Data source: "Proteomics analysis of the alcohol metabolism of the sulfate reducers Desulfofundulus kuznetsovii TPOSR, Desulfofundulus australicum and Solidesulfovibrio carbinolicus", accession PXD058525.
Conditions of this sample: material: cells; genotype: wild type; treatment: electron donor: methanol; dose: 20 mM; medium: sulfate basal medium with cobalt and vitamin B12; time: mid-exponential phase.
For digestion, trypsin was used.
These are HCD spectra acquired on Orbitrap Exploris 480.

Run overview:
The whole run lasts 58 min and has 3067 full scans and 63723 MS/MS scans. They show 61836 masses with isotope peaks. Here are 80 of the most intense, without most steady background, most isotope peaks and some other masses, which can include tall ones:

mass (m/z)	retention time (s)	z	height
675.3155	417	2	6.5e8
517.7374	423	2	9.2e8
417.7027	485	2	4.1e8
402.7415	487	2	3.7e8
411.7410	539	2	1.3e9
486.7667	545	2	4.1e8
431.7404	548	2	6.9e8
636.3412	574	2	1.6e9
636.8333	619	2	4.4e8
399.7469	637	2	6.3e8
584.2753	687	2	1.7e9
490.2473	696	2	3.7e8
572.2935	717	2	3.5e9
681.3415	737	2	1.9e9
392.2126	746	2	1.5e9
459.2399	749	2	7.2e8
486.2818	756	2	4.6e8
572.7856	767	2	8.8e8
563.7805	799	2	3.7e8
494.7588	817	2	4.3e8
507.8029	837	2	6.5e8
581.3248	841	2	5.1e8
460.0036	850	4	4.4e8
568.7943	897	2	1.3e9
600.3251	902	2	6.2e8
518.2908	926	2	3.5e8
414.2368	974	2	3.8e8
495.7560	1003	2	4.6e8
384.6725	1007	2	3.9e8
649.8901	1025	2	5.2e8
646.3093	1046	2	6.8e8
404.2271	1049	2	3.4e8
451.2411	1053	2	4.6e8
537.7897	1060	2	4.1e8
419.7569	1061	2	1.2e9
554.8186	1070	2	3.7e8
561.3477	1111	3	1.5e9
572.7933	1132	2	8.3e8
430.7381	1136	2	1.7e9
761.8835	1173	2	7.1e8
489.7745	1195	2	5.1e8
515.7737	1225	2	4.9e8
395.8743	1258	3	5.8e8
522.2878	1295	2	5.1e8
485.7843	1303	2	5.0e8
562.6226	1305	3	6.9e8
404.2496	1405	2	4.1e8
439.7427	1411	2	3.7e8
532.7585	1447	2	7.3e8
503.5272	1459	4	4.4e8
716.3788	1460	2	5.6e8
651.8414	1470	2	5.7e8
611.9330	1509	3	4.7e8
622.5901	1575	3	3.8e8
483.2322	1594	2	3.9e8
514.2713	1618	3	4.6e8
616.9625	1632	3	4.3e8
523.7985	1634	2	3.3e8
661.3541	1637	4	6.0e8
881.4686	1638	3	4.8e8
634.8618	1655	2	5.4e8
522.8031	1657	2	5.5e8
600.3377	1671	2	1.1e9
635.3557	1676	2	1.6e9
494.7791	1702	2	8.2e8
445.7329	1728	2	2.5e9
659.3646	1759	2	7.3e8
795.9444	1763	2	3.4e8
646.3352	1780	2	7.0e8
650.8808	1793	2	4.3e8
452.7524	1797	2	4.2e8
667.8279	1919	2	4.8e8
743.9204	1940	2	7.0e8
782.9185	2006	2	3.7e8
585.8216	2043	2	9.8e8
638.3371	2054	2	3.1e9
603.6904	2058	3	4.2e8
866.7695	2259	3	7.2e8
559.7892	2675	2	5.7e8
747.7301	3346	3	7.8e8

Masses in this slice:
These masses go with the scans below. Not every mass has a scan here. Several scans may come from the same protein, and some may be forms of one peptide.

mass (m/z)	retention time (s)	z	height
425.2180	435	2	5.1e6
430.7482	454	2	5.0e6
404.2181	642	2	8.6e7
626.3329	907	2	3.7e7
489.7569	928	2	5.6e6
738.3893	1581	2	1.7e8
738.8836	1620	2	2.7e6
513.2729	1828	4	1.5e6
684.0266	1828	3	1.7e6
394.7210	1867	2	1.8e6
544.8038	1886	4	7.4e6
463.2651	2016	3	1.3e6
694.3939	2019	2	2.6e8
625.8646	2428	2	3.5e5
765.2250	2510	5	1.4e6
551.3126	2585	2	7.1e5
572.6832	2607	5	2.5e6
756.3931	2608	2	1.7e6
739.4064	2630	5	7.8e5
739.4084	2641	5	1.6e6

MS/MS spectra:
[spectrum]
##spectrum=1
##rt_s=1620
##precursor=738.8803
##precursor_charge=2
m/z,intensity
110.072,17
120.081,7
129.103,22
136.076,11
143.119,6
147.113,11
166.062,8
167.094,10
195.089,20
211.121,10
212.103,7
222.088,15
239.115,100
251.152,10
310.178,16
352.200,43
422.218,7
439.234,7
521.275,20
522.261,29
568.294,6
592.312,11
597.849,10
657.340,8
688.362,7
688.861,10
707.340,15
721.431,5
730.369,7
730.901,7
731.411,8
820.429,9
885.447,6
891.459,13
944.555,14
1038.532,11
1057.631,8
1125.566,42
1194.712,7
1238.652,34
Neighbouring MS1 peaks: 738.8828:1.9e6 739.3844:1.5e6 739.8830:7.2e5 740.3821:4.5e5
Peak labels: {"147.113": "y1 +K", "310.178": "y2 +Y", "521.275": "y4 +PN", "592.312": "y5 +A", "707.340": "y6 +N(deam)", "820.429": "y7 +L", "891.459": "y8 +A", "1038.532": "y9 +F", "1125.566": "y10 +S", "1238.652": "y11 +L", "688.362": "y12 2+ +H", "239.115": "b2 +TH", "352.200": "b3 +L", "439.234": "b4 +S", "657.340": "b6 +FA", "885.447": "b8 +LN(deam)", "129.103": "y1-H2O", "568.294": "b5-H2O", "211.121": "a2", "730.369": "precursor-NH3 2+", "212.103": "internal PN", "251.152": "internal HL", "110.072": "imm(H)", "120.081": "imm(F)", "136.076": "imm(Y)", "688.861": "y12 2+ isotope"}
Best match: THLSFALN(deam)APNYK (prob. 0.99)
Protein: Uncharacterized protein (C3Y92_01315, A0A4P6HLI5, Solidesulfovibrio carbinolicus)

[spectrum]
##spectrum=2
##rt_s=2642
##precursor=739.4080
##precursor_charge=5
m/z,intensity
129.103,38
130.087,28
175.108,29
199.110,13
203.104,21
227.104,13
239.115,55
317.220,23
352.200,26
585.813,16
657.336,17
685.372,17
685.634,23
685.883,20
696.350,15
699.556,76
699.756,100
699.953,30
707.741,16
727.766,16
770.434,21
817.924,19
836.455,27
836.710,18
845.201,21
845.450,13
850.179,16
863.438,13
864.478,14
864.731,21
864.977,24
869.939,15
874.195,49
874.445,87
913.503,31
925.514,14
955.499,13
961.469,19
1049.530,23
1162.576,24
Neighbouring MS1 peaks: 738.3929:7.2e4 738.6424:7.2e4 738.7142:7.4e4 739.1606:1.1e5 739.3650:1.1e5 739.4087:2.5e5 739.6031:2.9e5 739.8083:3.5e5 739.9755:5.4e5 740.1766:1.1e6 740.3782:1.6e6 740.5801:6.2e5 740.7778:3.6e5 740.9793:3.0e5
Relative to scan 1, this peptide measures about 2216.26 Da heavier. Recurring here: that scan's b2, b3 and b6.
Peak labels: {"317.220": "y3 +LGK", "925.514": "y9", "707.741": "y20 3+", "913.503": "y25 3+", "239.115": "b2 +TH", "352.200": "b3 +L", "657.336": "b6 +SFA", "955.499": "b9 +LNA", "129.103": "y1-H2O", "130.087": "y1-NH3"}
Best match: THLSFALNAPNYKDFGVRPLIGWVAGVHLSDLGK (prob. 0.60)
Protein: Uncharacterized protein (C3Y92_01315, A0A4P6HLI5, Solidesulfovibrio carbinolicus), if the peptide is right

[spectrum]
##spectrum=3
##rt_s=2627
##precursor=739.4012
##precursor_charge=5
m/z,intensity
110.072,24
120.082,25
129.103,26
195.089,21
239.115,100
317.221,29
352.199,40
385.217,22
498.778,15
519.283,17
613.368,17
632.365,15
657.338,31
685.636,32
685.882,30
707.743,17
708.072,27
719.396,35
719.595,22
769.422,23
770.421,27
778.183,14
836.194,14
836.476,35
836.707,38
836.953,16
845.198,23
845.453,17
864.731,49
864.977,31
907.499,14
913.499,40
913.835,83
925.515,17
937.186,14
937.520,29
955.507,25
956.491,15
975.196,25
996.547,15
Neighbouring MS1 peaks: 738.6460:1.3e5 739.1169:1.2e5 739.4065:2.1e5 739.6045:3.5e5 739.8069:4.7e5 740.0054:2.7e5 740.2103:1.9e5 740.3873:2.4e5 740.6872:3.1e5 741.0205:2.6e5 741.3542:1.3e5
Relative to scan 1, the neutral mass is about 2216.22 Da heavier. Shared peaks include scan 1's b2, b3 and b6.
Peak labels: {"317.221": "y3 +LGK", "519.283": "y5 +SD", "632.365": "y6 +L", "769.422": "y7 +H", "385.217": "y7 2+", "925.515": "y9 +GV", "996.547": "y10 +A", "498.778": "y10 2+", "707.743": "y20 3+", "913.499": "y25 3+", "937.186": "y26 3+ +A", "975.196": "y27 3+ +N", "239.115": "b2 +TH", "352.199": "b3 +L", "657.338": "b6 +SFA", "770.421": "b7 +L", "955.507": "b9 +NA", "129.103": "y1-H2O", "907.499": "y9-H2O", "110.072": "imm(H)", "120.082": "imm(F)", "708.072": "y20 3+ isotope", "913.835": "y25 3+ isotope", "937.520": "y26 3+ isotope"}
Best match: THLSFALNAPNYKDFGVRPLIGWVAGVHLSDLGK (prob. 0.90)
Protein: Uncharacterized protein (C3Y92_01315, A0A4P6HLI5, Solidesulfovibrio carbinolicus)

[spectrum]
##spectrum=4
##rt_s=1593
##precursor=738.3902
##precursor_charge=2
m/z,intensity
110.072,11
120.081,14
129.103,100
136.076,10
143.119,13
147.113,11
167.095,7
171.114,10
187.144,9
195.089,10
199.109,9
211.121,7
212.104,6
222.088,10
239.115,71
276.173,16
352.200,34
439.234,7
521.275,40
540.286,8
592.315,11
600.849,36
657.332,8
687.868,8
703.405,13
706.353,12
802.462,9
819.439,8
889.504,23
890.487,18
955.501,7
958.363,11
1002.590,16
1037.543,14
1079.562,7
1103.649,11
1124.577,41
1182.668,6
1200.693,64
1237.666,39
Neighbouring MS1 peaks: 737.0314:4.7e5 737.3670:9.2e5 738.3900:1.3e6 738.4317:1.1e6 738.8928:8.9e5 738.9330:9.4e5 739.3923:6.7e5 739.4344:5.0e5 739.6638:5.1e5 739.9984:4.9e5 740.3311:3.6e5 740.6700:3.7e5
Relative to scan 1, the neutral mass is about 0.98 Da lighter. Shared peaks include scan 1's b2, b3, b4, b6, y1, y4 and y5. Shifted by that mass: that scan's y6 to 706.353, y7 to 819.439, y8 to 890.487, y9 to 1037.543, y10 to 1124.577.
Peak labels: {"147.113": "y1 +K", "521.275": "y4 +PNY", "592.315": "y5 +A", "706.353": "y6 +N", "819.439": "y7 +L", "890.487": "y8 +A", "1037.543": "y9 +F", "1124.577": "y10 +S", "1237.666": "y11 +L", "687.868": "y12 2+ +H", "239.115": "b2 +TH", "352.200": "b3 +L", "439.234": "b4 +S", "657.332": "b6 +FA", "955.501": "b9 +LNA", "129.103": "y1-H2O", "211.121": "a2", "212.104": "internal PN", "110.072": "imm(H)", "120.081": "imm(F)", "136.076": "imm(Y)"}
Best match: THLSFALNAPNYK (prob. 0.99)
Protein: Uncharacterized protein (C3Y92_01315, A0A4P6HLI5, Solidesulfovibrio carbinolicus)

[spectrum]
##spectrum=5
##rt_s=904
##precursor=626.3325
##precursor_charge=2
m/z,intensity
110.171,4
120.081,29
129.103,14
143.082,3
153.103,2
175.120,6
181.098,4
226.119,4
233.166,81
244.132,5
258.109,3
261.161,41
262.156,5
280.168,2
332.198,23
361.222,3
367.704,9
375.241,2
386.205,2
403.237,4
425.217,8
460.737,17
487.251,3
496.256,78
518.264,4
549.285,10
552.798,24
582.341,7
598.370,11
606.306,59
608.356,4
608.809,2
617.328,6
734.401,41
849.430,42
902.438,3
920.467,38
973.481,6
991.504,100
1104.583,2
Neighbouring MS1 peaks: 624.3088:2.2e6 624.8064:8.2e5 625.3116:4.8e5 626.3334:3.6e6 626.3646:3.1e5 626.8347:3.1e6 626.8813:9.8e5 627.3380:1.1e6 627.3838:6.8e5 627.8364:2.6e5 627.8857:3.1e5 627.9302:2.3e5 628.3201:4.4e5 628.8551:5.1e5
Peak labels: {"175.120": "y1 +R", "262.156": "y2 +S", "361.222": "y3 +V", "549.285": "y5 +GM", "606.306": "y6 +G", "734.401": "y7 +K", "367.704": "y7 2+", "849.430": "y8 +D", "425.217": "y8 2+", "920.467": "y9 +A", "460.737": "y9 2+", "991.504": "y10 +A", "496.256": "y10 2+", "1104.583": "y11 +I", "552.798": "y11 2+", "261.161": "b2 +FI", "332.198": "b3 +A", "403.237": "b4 +A", "518.264": "b5 +D", "973.481": "b10-NH3", "487.251": "b10-NH3 2+", "233.166": "a2", "375.241": "a4", "617.328": "precursor-H2O 2+", "143.082": "internal AA", "244.132": "internal DK", "258.109": "internal AAD", "386.205": "internal AADK", "120.081": "imm(F)"}
Best match: FIAADKGGMVSR (prob. 0.99)
Protein: Uncharacterized protein (C3Y92_01315, A0A4P6HLI5, Solidesulfovibrio carbinolicus)

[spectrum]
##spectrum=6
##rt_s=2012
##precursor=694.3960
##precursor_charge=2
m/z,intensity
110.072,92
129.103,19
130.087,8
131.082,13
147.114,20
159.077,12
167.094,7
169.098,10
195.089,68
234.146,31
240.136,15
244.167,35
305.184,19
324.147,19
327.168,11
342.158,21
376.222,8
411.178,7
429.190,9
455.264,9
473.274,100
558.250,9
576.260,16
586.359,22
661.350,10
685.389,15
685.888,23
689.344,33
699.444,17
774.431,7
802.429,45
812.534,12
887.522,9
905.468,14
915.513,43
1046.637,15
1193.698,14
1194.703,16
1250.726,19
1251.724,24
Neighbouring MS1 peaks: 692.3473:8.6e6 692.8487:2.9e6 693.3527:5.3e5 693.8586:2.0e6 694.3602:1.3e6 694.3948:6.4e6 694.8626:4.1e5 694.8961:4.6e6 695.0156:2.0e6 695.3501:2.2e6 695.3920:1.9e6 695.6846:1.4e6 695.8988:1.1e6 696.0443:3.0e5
Peak labels: {"147.114": "y1 +K", "234.146": "y2 +S", "305.184": "y3 +A", "376.222": "y4 +A", "473.274": "y5 +P", "586.359": "y6 +L", "699.444": "y7 +I", "812.534": "y8 +I", "1046.637": "y10 +SF", "1193.698": "y11 +F", "1250.726": "y12 +G", "195.089": "b2 +HG", "342.158": "b3 +F", "429.190": "b4 +S", "576.260": "b5 +F", "689.344": "b6 +I", "802.429": "b7 +I", "915.513": "b8 +L", "129.103": "y1-H2O", "130.087": "y1-NH3", "455.264": "y5-H2O", "324.147": "b3-H2O", "411.178": "b4-H2O", "558.250": "b5-H2O", "167.094": "a2", "661.350": "a6", "774.431": "a7", "887.522": "a8", "685.389": "precursor-H2O 2+", "131.082": "internal AS-CO", "159.077": "internal AS", "169.098": "internal PA", "240.136": "internal PAA", "327.168": "internal PAAS", "110.072": "imm(H)", "685.888": "precursor-H2O 2+ isotope", "1194.703": "y11 isotope", "1251.724": "y12 isotope"}
Best match: HGFSFIILPAASK (prob. 0.99)
Protein: Uncharacterized protein (C3Y92_01315, A0A4P6HLI5, Solidesulfovibrio carbinolicus)

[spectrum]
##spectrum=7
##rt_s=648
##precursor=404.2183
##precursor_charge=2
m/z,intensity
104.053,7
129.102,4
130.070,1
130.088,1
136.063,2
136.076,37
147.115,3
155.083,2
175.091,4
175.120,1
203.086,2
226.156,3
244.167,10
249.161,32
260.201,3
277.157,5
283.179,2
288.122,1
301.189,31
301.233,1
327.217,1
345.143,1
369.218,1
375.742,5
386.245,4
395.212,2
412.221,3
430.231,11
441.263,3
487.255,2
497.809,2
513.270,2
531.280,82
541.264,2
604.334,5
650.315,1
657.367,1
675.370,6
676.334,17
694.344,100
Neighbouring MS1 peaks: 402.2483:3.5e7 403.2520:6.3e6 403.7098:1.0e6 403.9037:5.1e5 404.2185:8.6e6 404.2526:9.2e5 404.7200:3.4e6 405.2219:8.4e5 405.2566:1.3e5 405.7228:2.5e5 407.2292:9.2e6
Peak labels: {"147.115": "y1 +K", "244.167": "y2 +P", "301.189": "y3 +G", "430.231": "y4 +E", "531.280": "y5 +T", "694.344": "y6 +Y", "277.157": "b2 +IY", "129.102": "y1-H2O", "130.088": "y1-NH3", "226.156": "y2-H2O", "283.179": "y3-H2O", "412.221": "y4-H2O", "513.270": "y5-H2O", "676.334": "y6-H2O", "249.161": "a2", "395.212": "precursor-H2O 2+", "155.083": "internal GP", "288.122": "internal TEG", "136.076": "imm(Y)"}
Best match: IYTEGPK (prob. 0.99)
Protein: Uncharacterized protein (C3Y92_01315, A0A4P6HLI5, Solidesulfovibrio carbinolicus)

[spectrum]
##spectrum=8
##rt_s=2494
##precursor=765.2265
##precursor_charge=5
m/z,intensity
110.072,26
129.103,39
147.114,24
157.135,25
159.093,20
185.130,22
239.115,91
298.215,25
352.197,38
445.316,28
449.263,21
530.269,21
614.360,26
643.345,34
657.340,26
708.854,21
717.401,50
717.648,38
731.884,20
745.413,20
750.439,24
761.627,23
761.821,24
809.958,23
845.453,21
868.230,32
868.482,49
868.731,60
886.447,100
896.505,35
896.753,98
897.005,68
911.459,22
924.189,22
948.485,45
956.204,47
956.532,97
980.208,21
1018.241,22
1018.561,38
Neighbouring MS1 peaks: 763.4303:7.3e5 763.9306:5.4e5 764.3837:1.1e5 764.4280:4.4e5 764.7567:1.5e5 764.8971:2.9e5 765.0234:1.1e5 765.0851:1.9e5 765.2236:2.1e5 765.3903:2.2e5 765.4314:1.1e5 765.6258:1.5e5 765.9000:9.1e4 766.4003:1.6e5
Peak labels: {"147.114": "y1 +K", "445.316": "y4 +LGK", "449.263": "y8 2+", "750.439": "y21 3+", "956.204": "y26 3+", "717.401": "y33 5+", "239.115": "b2 +TH", "352.197": "b3 +L", "657.340": "b6 +SFA", "129.103": "y1-H2O", "110.072": "imm(H)", "159.093": "imm(W)", "956.532": "y26 3+ isotope"}
Best match: THLSFALNAPNYKDFGVRPLIGWVAGVHLSDLGKK at M+1 (prob. 0.55)
Protein: Uncharacterized protein (C3Y92_01315, A0A4P6HLI5, Solidesulfovibrio carbinolicus), if the peptide is right

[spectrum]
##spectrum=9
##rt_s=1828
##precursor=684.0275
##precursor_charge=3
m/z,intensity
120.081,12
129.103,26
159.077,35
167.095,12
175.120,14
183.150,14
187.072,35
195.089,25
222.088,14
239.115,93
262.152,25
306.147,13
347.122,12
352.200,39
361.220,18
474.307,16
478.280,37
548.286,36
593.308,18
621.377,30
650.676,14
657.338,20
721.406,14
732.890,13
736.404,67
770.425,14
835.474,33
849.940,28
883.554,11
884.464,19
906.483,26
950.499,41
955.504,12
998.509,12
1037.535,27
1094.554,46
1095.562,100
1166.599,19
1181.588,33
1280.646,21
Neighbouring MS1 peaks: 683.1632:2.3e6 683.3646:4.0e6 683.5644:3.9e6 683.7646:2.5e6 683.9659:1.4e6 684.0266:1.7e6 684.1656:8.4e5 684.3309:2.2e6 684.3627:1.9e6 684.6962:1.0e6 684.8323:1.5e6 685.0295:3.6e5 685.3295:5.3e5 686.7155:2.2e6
Against scan 4, the neutral mass is about 574.29 Da heavier. The peaks in common include that scan's b2, b3, b6 and b9. Moved by the same mass: scan 4's y1 to 721.406 (y6 here), y4 to 1095.562 (y9 here), y6 to 1280.646 (y11 here).
Peak labels: {"175.120": "y1 +R", "478.280": "y4 +FGV", "593.308": "y5 +D", "721.406": "y6 +K", "998.509": "y8 +NY", "1095.562": "y9 +P", "548.286": "y9 2+", "1280.646": "y11 +NA", "732.890": "y13 2+ +AL", "849.940": "y15 2+ +SF", "906.483": "y16 2+ +L", "239.115": "b2 +TH", "352.200": "b3 +L", "657.338": "b6 +SFA", "770.425": "b7 +L", "884.464": "b8 +N", "955.504": "b9 +A", "1166.599": "b11 +PN", "306.147": "internal SFA", "120.081": "imm(F)"}
Best match: THLSFALNAPNYKDFGVR (prob. 0.99)
Protein: Uncharacterized protein (C3Y92_01315, A0A4P6HLI5, Solidesulfovibrio carbinolicus)

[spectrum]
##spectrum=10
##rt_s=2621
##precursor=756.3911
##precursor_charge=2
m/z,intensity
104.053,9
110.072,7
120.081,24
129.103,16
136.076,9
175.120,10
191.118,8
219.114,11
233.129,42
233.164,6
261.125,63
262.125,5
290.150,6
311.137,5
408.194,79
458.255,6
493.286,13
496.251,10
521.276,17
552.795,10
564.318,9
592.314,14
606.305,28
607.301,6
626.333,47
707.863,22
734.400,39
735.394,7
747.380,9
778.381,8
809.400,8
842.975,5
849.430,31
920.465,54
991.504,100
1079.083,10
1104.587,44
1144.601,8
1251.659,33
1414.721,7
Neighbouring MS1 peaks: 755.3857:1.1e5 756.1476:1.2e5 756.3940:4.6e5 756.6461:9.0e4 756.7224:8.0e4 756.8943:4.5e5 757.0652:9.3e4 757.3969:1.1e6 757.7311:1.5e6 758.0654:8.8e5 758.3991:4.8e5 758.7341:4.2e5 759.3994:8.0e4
Against scan 5, this peptide measures about 260.12 Da heavier. Recurring here: that scan's y6, y7, y8, y9, y10, y10 2+, y11 and y11 2+. Moved by the same mass: that scan's b2 to 521.276 (b4 here), b3 to 592.314 (b5 here), b5 to 778.381 (b7 here).
Peak labels: {"175.120": "y1 +R", "606.305": "y6", "734.400": "y7 +K", "849.430": "y8 +D", "920.465": "y9 +A", "991.504": "y10 +A", "496.251": "y10 2+", "1104.587": "y11 +I", "552.795": "y11 2+", "1251.659": "y12 +F", "626.333": "y12 2+", "1414.721": "y13 +Y", "707.863": "y13 2+", "261.125": "b2 +PY", "408.194": "b3 +F", "521.276": "b4 +I", "592.314": "b5 +A", "778.381": "b7 +AD", "233.129": "a2", "493.286": "a4", "564.318": "a5", "747.380": "precursor-H2O 2+", "104.053": "imm(M)", "120.081": "imm(F)", "136.076": "imm(Y)"}
Best match: PYFIAADKGGMVSR (prob. 0.99)
Protein: Uncharacterized protein (C3Y92_01315, A0A4P6HLI5, Solidesulfovibrio carbinolicus)

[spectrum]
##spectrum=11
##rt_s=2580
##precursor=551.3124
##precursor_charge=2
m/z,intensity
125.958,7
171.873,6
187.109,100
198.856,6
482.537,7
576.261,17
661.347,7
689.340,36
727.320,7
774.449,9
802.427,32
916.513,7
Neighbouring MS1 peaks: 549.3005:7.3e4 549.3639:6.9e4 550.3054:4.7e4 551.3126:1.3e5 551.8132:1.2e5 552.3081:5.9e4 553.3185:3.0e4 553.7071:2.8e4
Compared with scan 6, the neutral mass is about 286.17 Da lighter. Recurring here: that scan's b5, b6 and b7. Moved by the same mass: scan 6's y5 to 187.109 (y2 here).
Peak labels: {"187.109": "y2 +PA", "576.261": "b5", "689.340": "b6 +I", "802.427": "b7 +I", "661.347": "a6"}
Best match: HGFSFIILPA (prob. 0.90)
Protein: Uncharacterized protein (C3Y92_01315, A0A4P6HLI5, Solidesulfovibrio carbinolicus)

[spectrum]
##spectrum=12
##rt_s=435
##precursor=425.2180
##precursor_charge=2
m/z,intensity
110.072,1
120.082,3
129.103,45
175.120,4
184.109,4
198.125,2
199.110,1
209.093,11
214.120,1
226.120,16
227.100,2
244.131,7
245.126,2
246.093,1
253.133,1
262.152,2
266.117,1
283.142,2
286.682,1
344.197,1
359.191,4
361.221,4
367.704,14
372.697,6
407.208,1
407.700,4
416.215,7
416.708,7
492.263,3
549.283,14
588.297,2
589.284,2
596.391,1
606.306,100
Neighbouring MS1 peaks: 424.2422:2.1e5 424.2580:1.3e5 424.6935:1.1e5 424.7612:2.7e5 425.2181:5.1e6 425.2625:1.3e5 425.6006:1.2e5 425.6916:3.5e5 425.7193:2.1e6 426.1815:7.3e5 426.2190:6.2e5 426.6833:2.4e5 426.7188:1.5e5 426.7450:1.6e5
Compared with scan 5, this peptide measures about 402.23 Da lighter. Shared peaks include that scan's y1, y2, y3, y5, y6 and y7 2+.
Peak labels: {"175.120": "y1 +R", "262.152": "y2 +S", "361.221": "y3 +V", "492.263": "y4 +M", "549.283": "y5 +G", "606.306": "y6 +G", "367.704": "y7 2+ +K", "244.131": "b2 +DK", "245.126": "y2-NH3", "344.197": "y3-NH3", "588.297": "y6-H2O", "589.284": "y6-NH3", "359.191": "y7-NH3 2+", "226.120": "b2-H2O", "283.142": "b3-H2O", "416.215": "precursor-H2O 2+", "416.708": "precursor-NH3 2+", "246.093": "internal GGM"}
Best match: DKGGMVSR (prob. 0.99)
Protein: Uncharacterized protein (C3Y92_01315, A0A4P6HLI5, Solidesulfovibrio carbinolicus)

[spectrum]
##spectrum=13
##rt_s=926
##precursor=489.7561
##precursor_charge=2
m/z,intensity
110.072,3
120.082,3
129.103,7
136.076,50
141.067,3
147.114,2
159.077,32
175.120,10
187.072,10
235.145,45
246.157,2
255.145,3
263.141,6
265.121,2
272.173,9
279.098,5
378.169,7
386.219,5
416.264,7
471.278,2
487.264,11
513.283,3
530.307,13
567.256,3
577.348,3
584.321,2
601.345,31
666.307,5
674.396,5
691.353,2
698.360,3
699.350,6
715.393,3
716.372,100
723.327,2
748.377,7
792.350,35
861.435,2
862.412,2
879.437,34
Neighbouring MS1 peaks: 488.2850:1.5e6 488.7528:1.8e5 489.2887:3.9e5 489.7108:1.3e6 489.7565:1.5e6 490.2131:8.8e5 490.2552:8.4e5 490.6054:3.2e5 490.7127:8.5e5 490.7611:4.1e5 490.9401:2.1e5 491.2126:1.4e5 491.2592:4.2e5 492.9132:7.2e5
Peak labels: {"175.120": "y1 +R", "246.157": "y2 +A", "416.264": "y4 +GL", "530.307": "y5 +N", "601.345": "y6 +A", "716.372": "y7 +D", "879.437": "y8 +Y", "263.141": "b2 +VY", "378.169": "b3 +D", "513.283": "y5-NH3", "584.321": "y6-NH3", "698.360": "y7-H2O", "699.350": "y7-NH3", "862.412": "y8-NH3", "235.145": "a2", "159.077": "internal DA-CO", "187.072": "internal DA", "279.098": "internal YD", "136.076": "imm(Y)"}
Best match: VYDANGLAR (prob. 0.99)
Protein: Uncharacterized protein (C3Y92_01315, A0A4P6HLI5, Solidesulfovibrio carbinolicus)

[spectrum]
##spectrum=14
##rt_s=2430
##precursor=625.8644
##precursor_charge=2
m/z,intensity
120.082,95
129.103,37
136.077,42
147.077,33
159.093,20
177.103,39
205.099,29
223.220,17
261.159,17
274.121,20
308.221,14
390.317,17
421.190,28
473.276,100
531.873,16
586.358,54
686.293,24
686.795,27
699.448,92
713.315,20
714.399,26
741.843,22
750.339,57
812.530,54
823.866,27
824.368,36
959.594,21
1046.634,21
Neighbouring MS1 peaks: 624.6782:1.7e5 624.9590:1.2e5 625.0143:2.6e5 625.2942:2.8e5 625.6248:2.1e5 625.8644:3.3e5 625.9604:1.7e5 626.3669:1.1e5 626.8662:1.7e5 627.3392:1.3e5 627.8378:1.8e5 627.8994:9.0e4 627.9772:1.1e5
Relative to scan 6, this peptide measures about 137.06 Da lighter. The peaks in common include scan 6's y5, y6, y7, y8 and y10. Moved by the same mass: scan 6's b3 to 205.099 (b2 here).
Peak labels: {"473.276": "y5", "586.358": "y6 +L", "699.448": "y7 +I", "812.530": "y8 +I", "959.594": "y9 +F", "1046.634": "y10 +S", "205.099": "b2 +GF", "129.103": "y1-H2O", "274.121": "b3-H2O", "421.190": "b4-H2O", "177.103": "a2", "120.082": "imm(F)"}
Best match: GFSFIILPAASK (prob. 0.99)
Protein: Uncharacterized protein (C3Y92_01315, A0A4P6HLI5, Solidesulfovibrio carbinolicus)

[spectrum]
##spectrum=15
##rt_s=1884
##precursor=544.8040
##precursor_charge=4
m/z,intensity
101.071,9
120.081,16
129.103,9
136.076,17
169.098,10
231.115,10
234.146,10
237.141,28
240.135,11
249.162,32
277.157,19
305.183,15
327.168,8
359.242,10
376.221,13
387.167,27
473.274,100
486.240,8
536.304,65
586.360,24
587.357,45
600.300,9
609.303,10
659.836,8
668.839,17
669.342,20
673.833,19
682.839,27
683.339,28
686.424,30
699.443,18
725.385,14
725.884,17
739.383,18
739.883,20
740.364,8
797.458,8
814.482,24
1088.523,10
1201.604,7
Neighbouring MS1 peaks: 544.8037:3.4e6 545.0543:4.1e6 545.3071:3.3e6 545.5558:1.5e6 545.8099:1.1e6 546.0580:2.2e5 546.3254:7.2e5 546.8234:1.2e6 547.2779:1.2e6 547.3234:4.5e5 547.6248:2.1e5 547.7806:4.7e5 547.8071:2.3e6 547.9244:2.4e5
Compared with scan 6, this peptide measures about 788.41 Da heavier. Recurring here: scan 6's y2, y3, y4, y5, y6 and y7.
Peak labels: {"234.146": "y2 +SK", "305.183": "y3 +A", "376.221": "y4 +A", "473.274": "y5 +P", "237.141": "y5 2+", "586.360": "y6 +L", "699.443": "y7 +I", "277.157": "b2 +IY", "609.303": "b11 2+", "682.839": "b12 2+ +F", "739.383": "b13 2+ +I", "129.103": "y1-H2O", "600.300": "b11-H2O 2+", "673.833": "b12-H2O 2+", "249.162": "a2", "169.098": "internal PA", "240.135": "internal PAA", "327.168": "internal PAAS", "120.081": "imm(F)", "136.076": "imm(Y)", "683.339": "b12 2+ isotope", "739.883": "b13 2+ isotope"}
Best match: IYTEGPKHGFSFIILPAASK (prob. 0.90)
Protein: Uncharacterized protein (C3Y92_01315, A0A4P6HLI5, Solidesulfovibrio carbinolicus)

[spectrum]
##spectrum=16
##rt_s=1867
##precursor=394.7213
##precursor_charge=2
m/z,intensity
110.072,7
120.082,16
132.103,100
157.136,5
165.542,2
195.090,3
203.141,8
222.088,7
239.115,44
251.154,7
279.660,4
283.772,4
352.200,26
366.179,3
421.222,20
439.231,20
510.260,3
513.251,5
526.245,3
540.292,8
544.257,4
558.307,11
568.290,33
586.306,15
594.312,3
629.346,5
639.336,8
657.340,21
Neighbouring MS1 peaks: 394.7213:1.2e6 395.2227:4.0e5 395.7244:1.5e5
Compared with scan 4, the neutral mass is about 687.34 Da lighter. The peaks in common include scan 4's b2, b3, b4 and b6. Shifted by that mass: that scan's y7 to 132.103 (y1 here).
Peak labels: {"132.103": "y1 +L", "203.141": "y2 +A", "239.115": "b2 +TH", "352.200": "b3 +L", "439.231": "b4 +S", "586.306": "b5 +F", "657.340": "b6 +A", "421.222": "b4-H2O", "568.290": "b5-H2O", "558.307": "a5", "629.346": "a6", "251.154": "internal HL", "110.072": "imm(H)", "120.082": "imm(F)"}
Best match: THLSFAL (prob. 0.98)
Protein: Uncharacterized protein (C3Y92_01315, A0A4P6HLI5, Solidesulfovibrio carbinolicus)

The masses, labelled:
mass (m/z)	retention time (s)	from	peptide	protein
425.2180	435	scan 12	DKGGMVSR	Uncharacterized protein (A0A4P6HLI5)
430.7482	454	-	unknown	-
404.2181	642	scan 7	IYTEGPK	Uncharacterized protein (A0A4P6HLI5)
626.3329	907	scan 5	FIAADKGGMVSR	Uncharacterized protein (A0A4P6HLI5)
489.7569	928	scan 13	VYDANGLAR	Uncharacterized protein (A0A4P6HLI5)
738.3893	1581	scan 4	THLSFALNAPNYK	Uncharacterized protein (A0A4P6HLI5)
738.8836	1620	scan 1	THLSFALN(deam)APNYK	Uncharacterized protein (A0A4P6HLI5)
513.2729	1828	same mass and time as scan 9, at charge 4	THLSFALNAPNYKDFGVR	Uncharacterized protein (A0A4P6HLI5)
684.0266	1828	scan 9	THLSFALNAPNYKDFGVR	Uncharacterized protein (A0A4P6HLI5)
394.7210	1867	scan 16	THLSFAL	Uncharacterized protein (A0A4P6HLI5)
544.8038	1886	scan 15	IYTEGPKHGFSFIILPAASK	Uncharacterized protein (A0A4P6HLI5)
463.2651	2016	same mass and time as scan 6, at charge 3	HGFSFIILPAASK	Uncharacterized protein (A0A4P6HLI5)
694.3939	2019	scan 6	HGFSFIILPAASK	Uncharacterized protein (A0A4P6HLI5)
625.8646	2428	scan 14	GFSFIILPAASK	Uncharacterized protein (A0A4P6HLI5)
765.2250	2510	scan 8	THLSFALNAPNYKDFGVRPLIGWVAGVHLSDLGKK at M+1 (uncertain)	Uncharacterized protein (A0A4P6HLI5), if the peptide is right
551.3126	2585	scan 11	HGFSFIILPA	Uncharacterized protein (A0A4P6HLI5)
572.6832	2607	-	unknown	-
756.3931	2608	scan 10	PYFIAADKGGMVSR	Uncharacterized protein (A0A4P6HLI5)
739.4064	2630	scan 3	THLSFALNAPNYKDFGVRPLIGWVAGVHLSDLGK	Uncharacterized protein (A0A4P6HLI5)
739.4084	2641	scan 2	THLSFALNAPNYKDFGVRPLIGWVAGVHLSDLGK (uncertain)	Uncharacterized protein (A0A4P6HLI5), if the peptide is right

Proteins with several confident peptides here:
- Scans 1, 3, 4, 5, 6, 7, 9, 10, 11, 12, 13, 14, 15 and 16: 13 peptides of Uncharacterized protein (C3Y92_01315, A0A4P6HLI5, Solidesulfovibrio carbinolicus). These scans cover residues 44-57 and 76-138 of its 333 residues. Scans 2 and 8 may belong here too.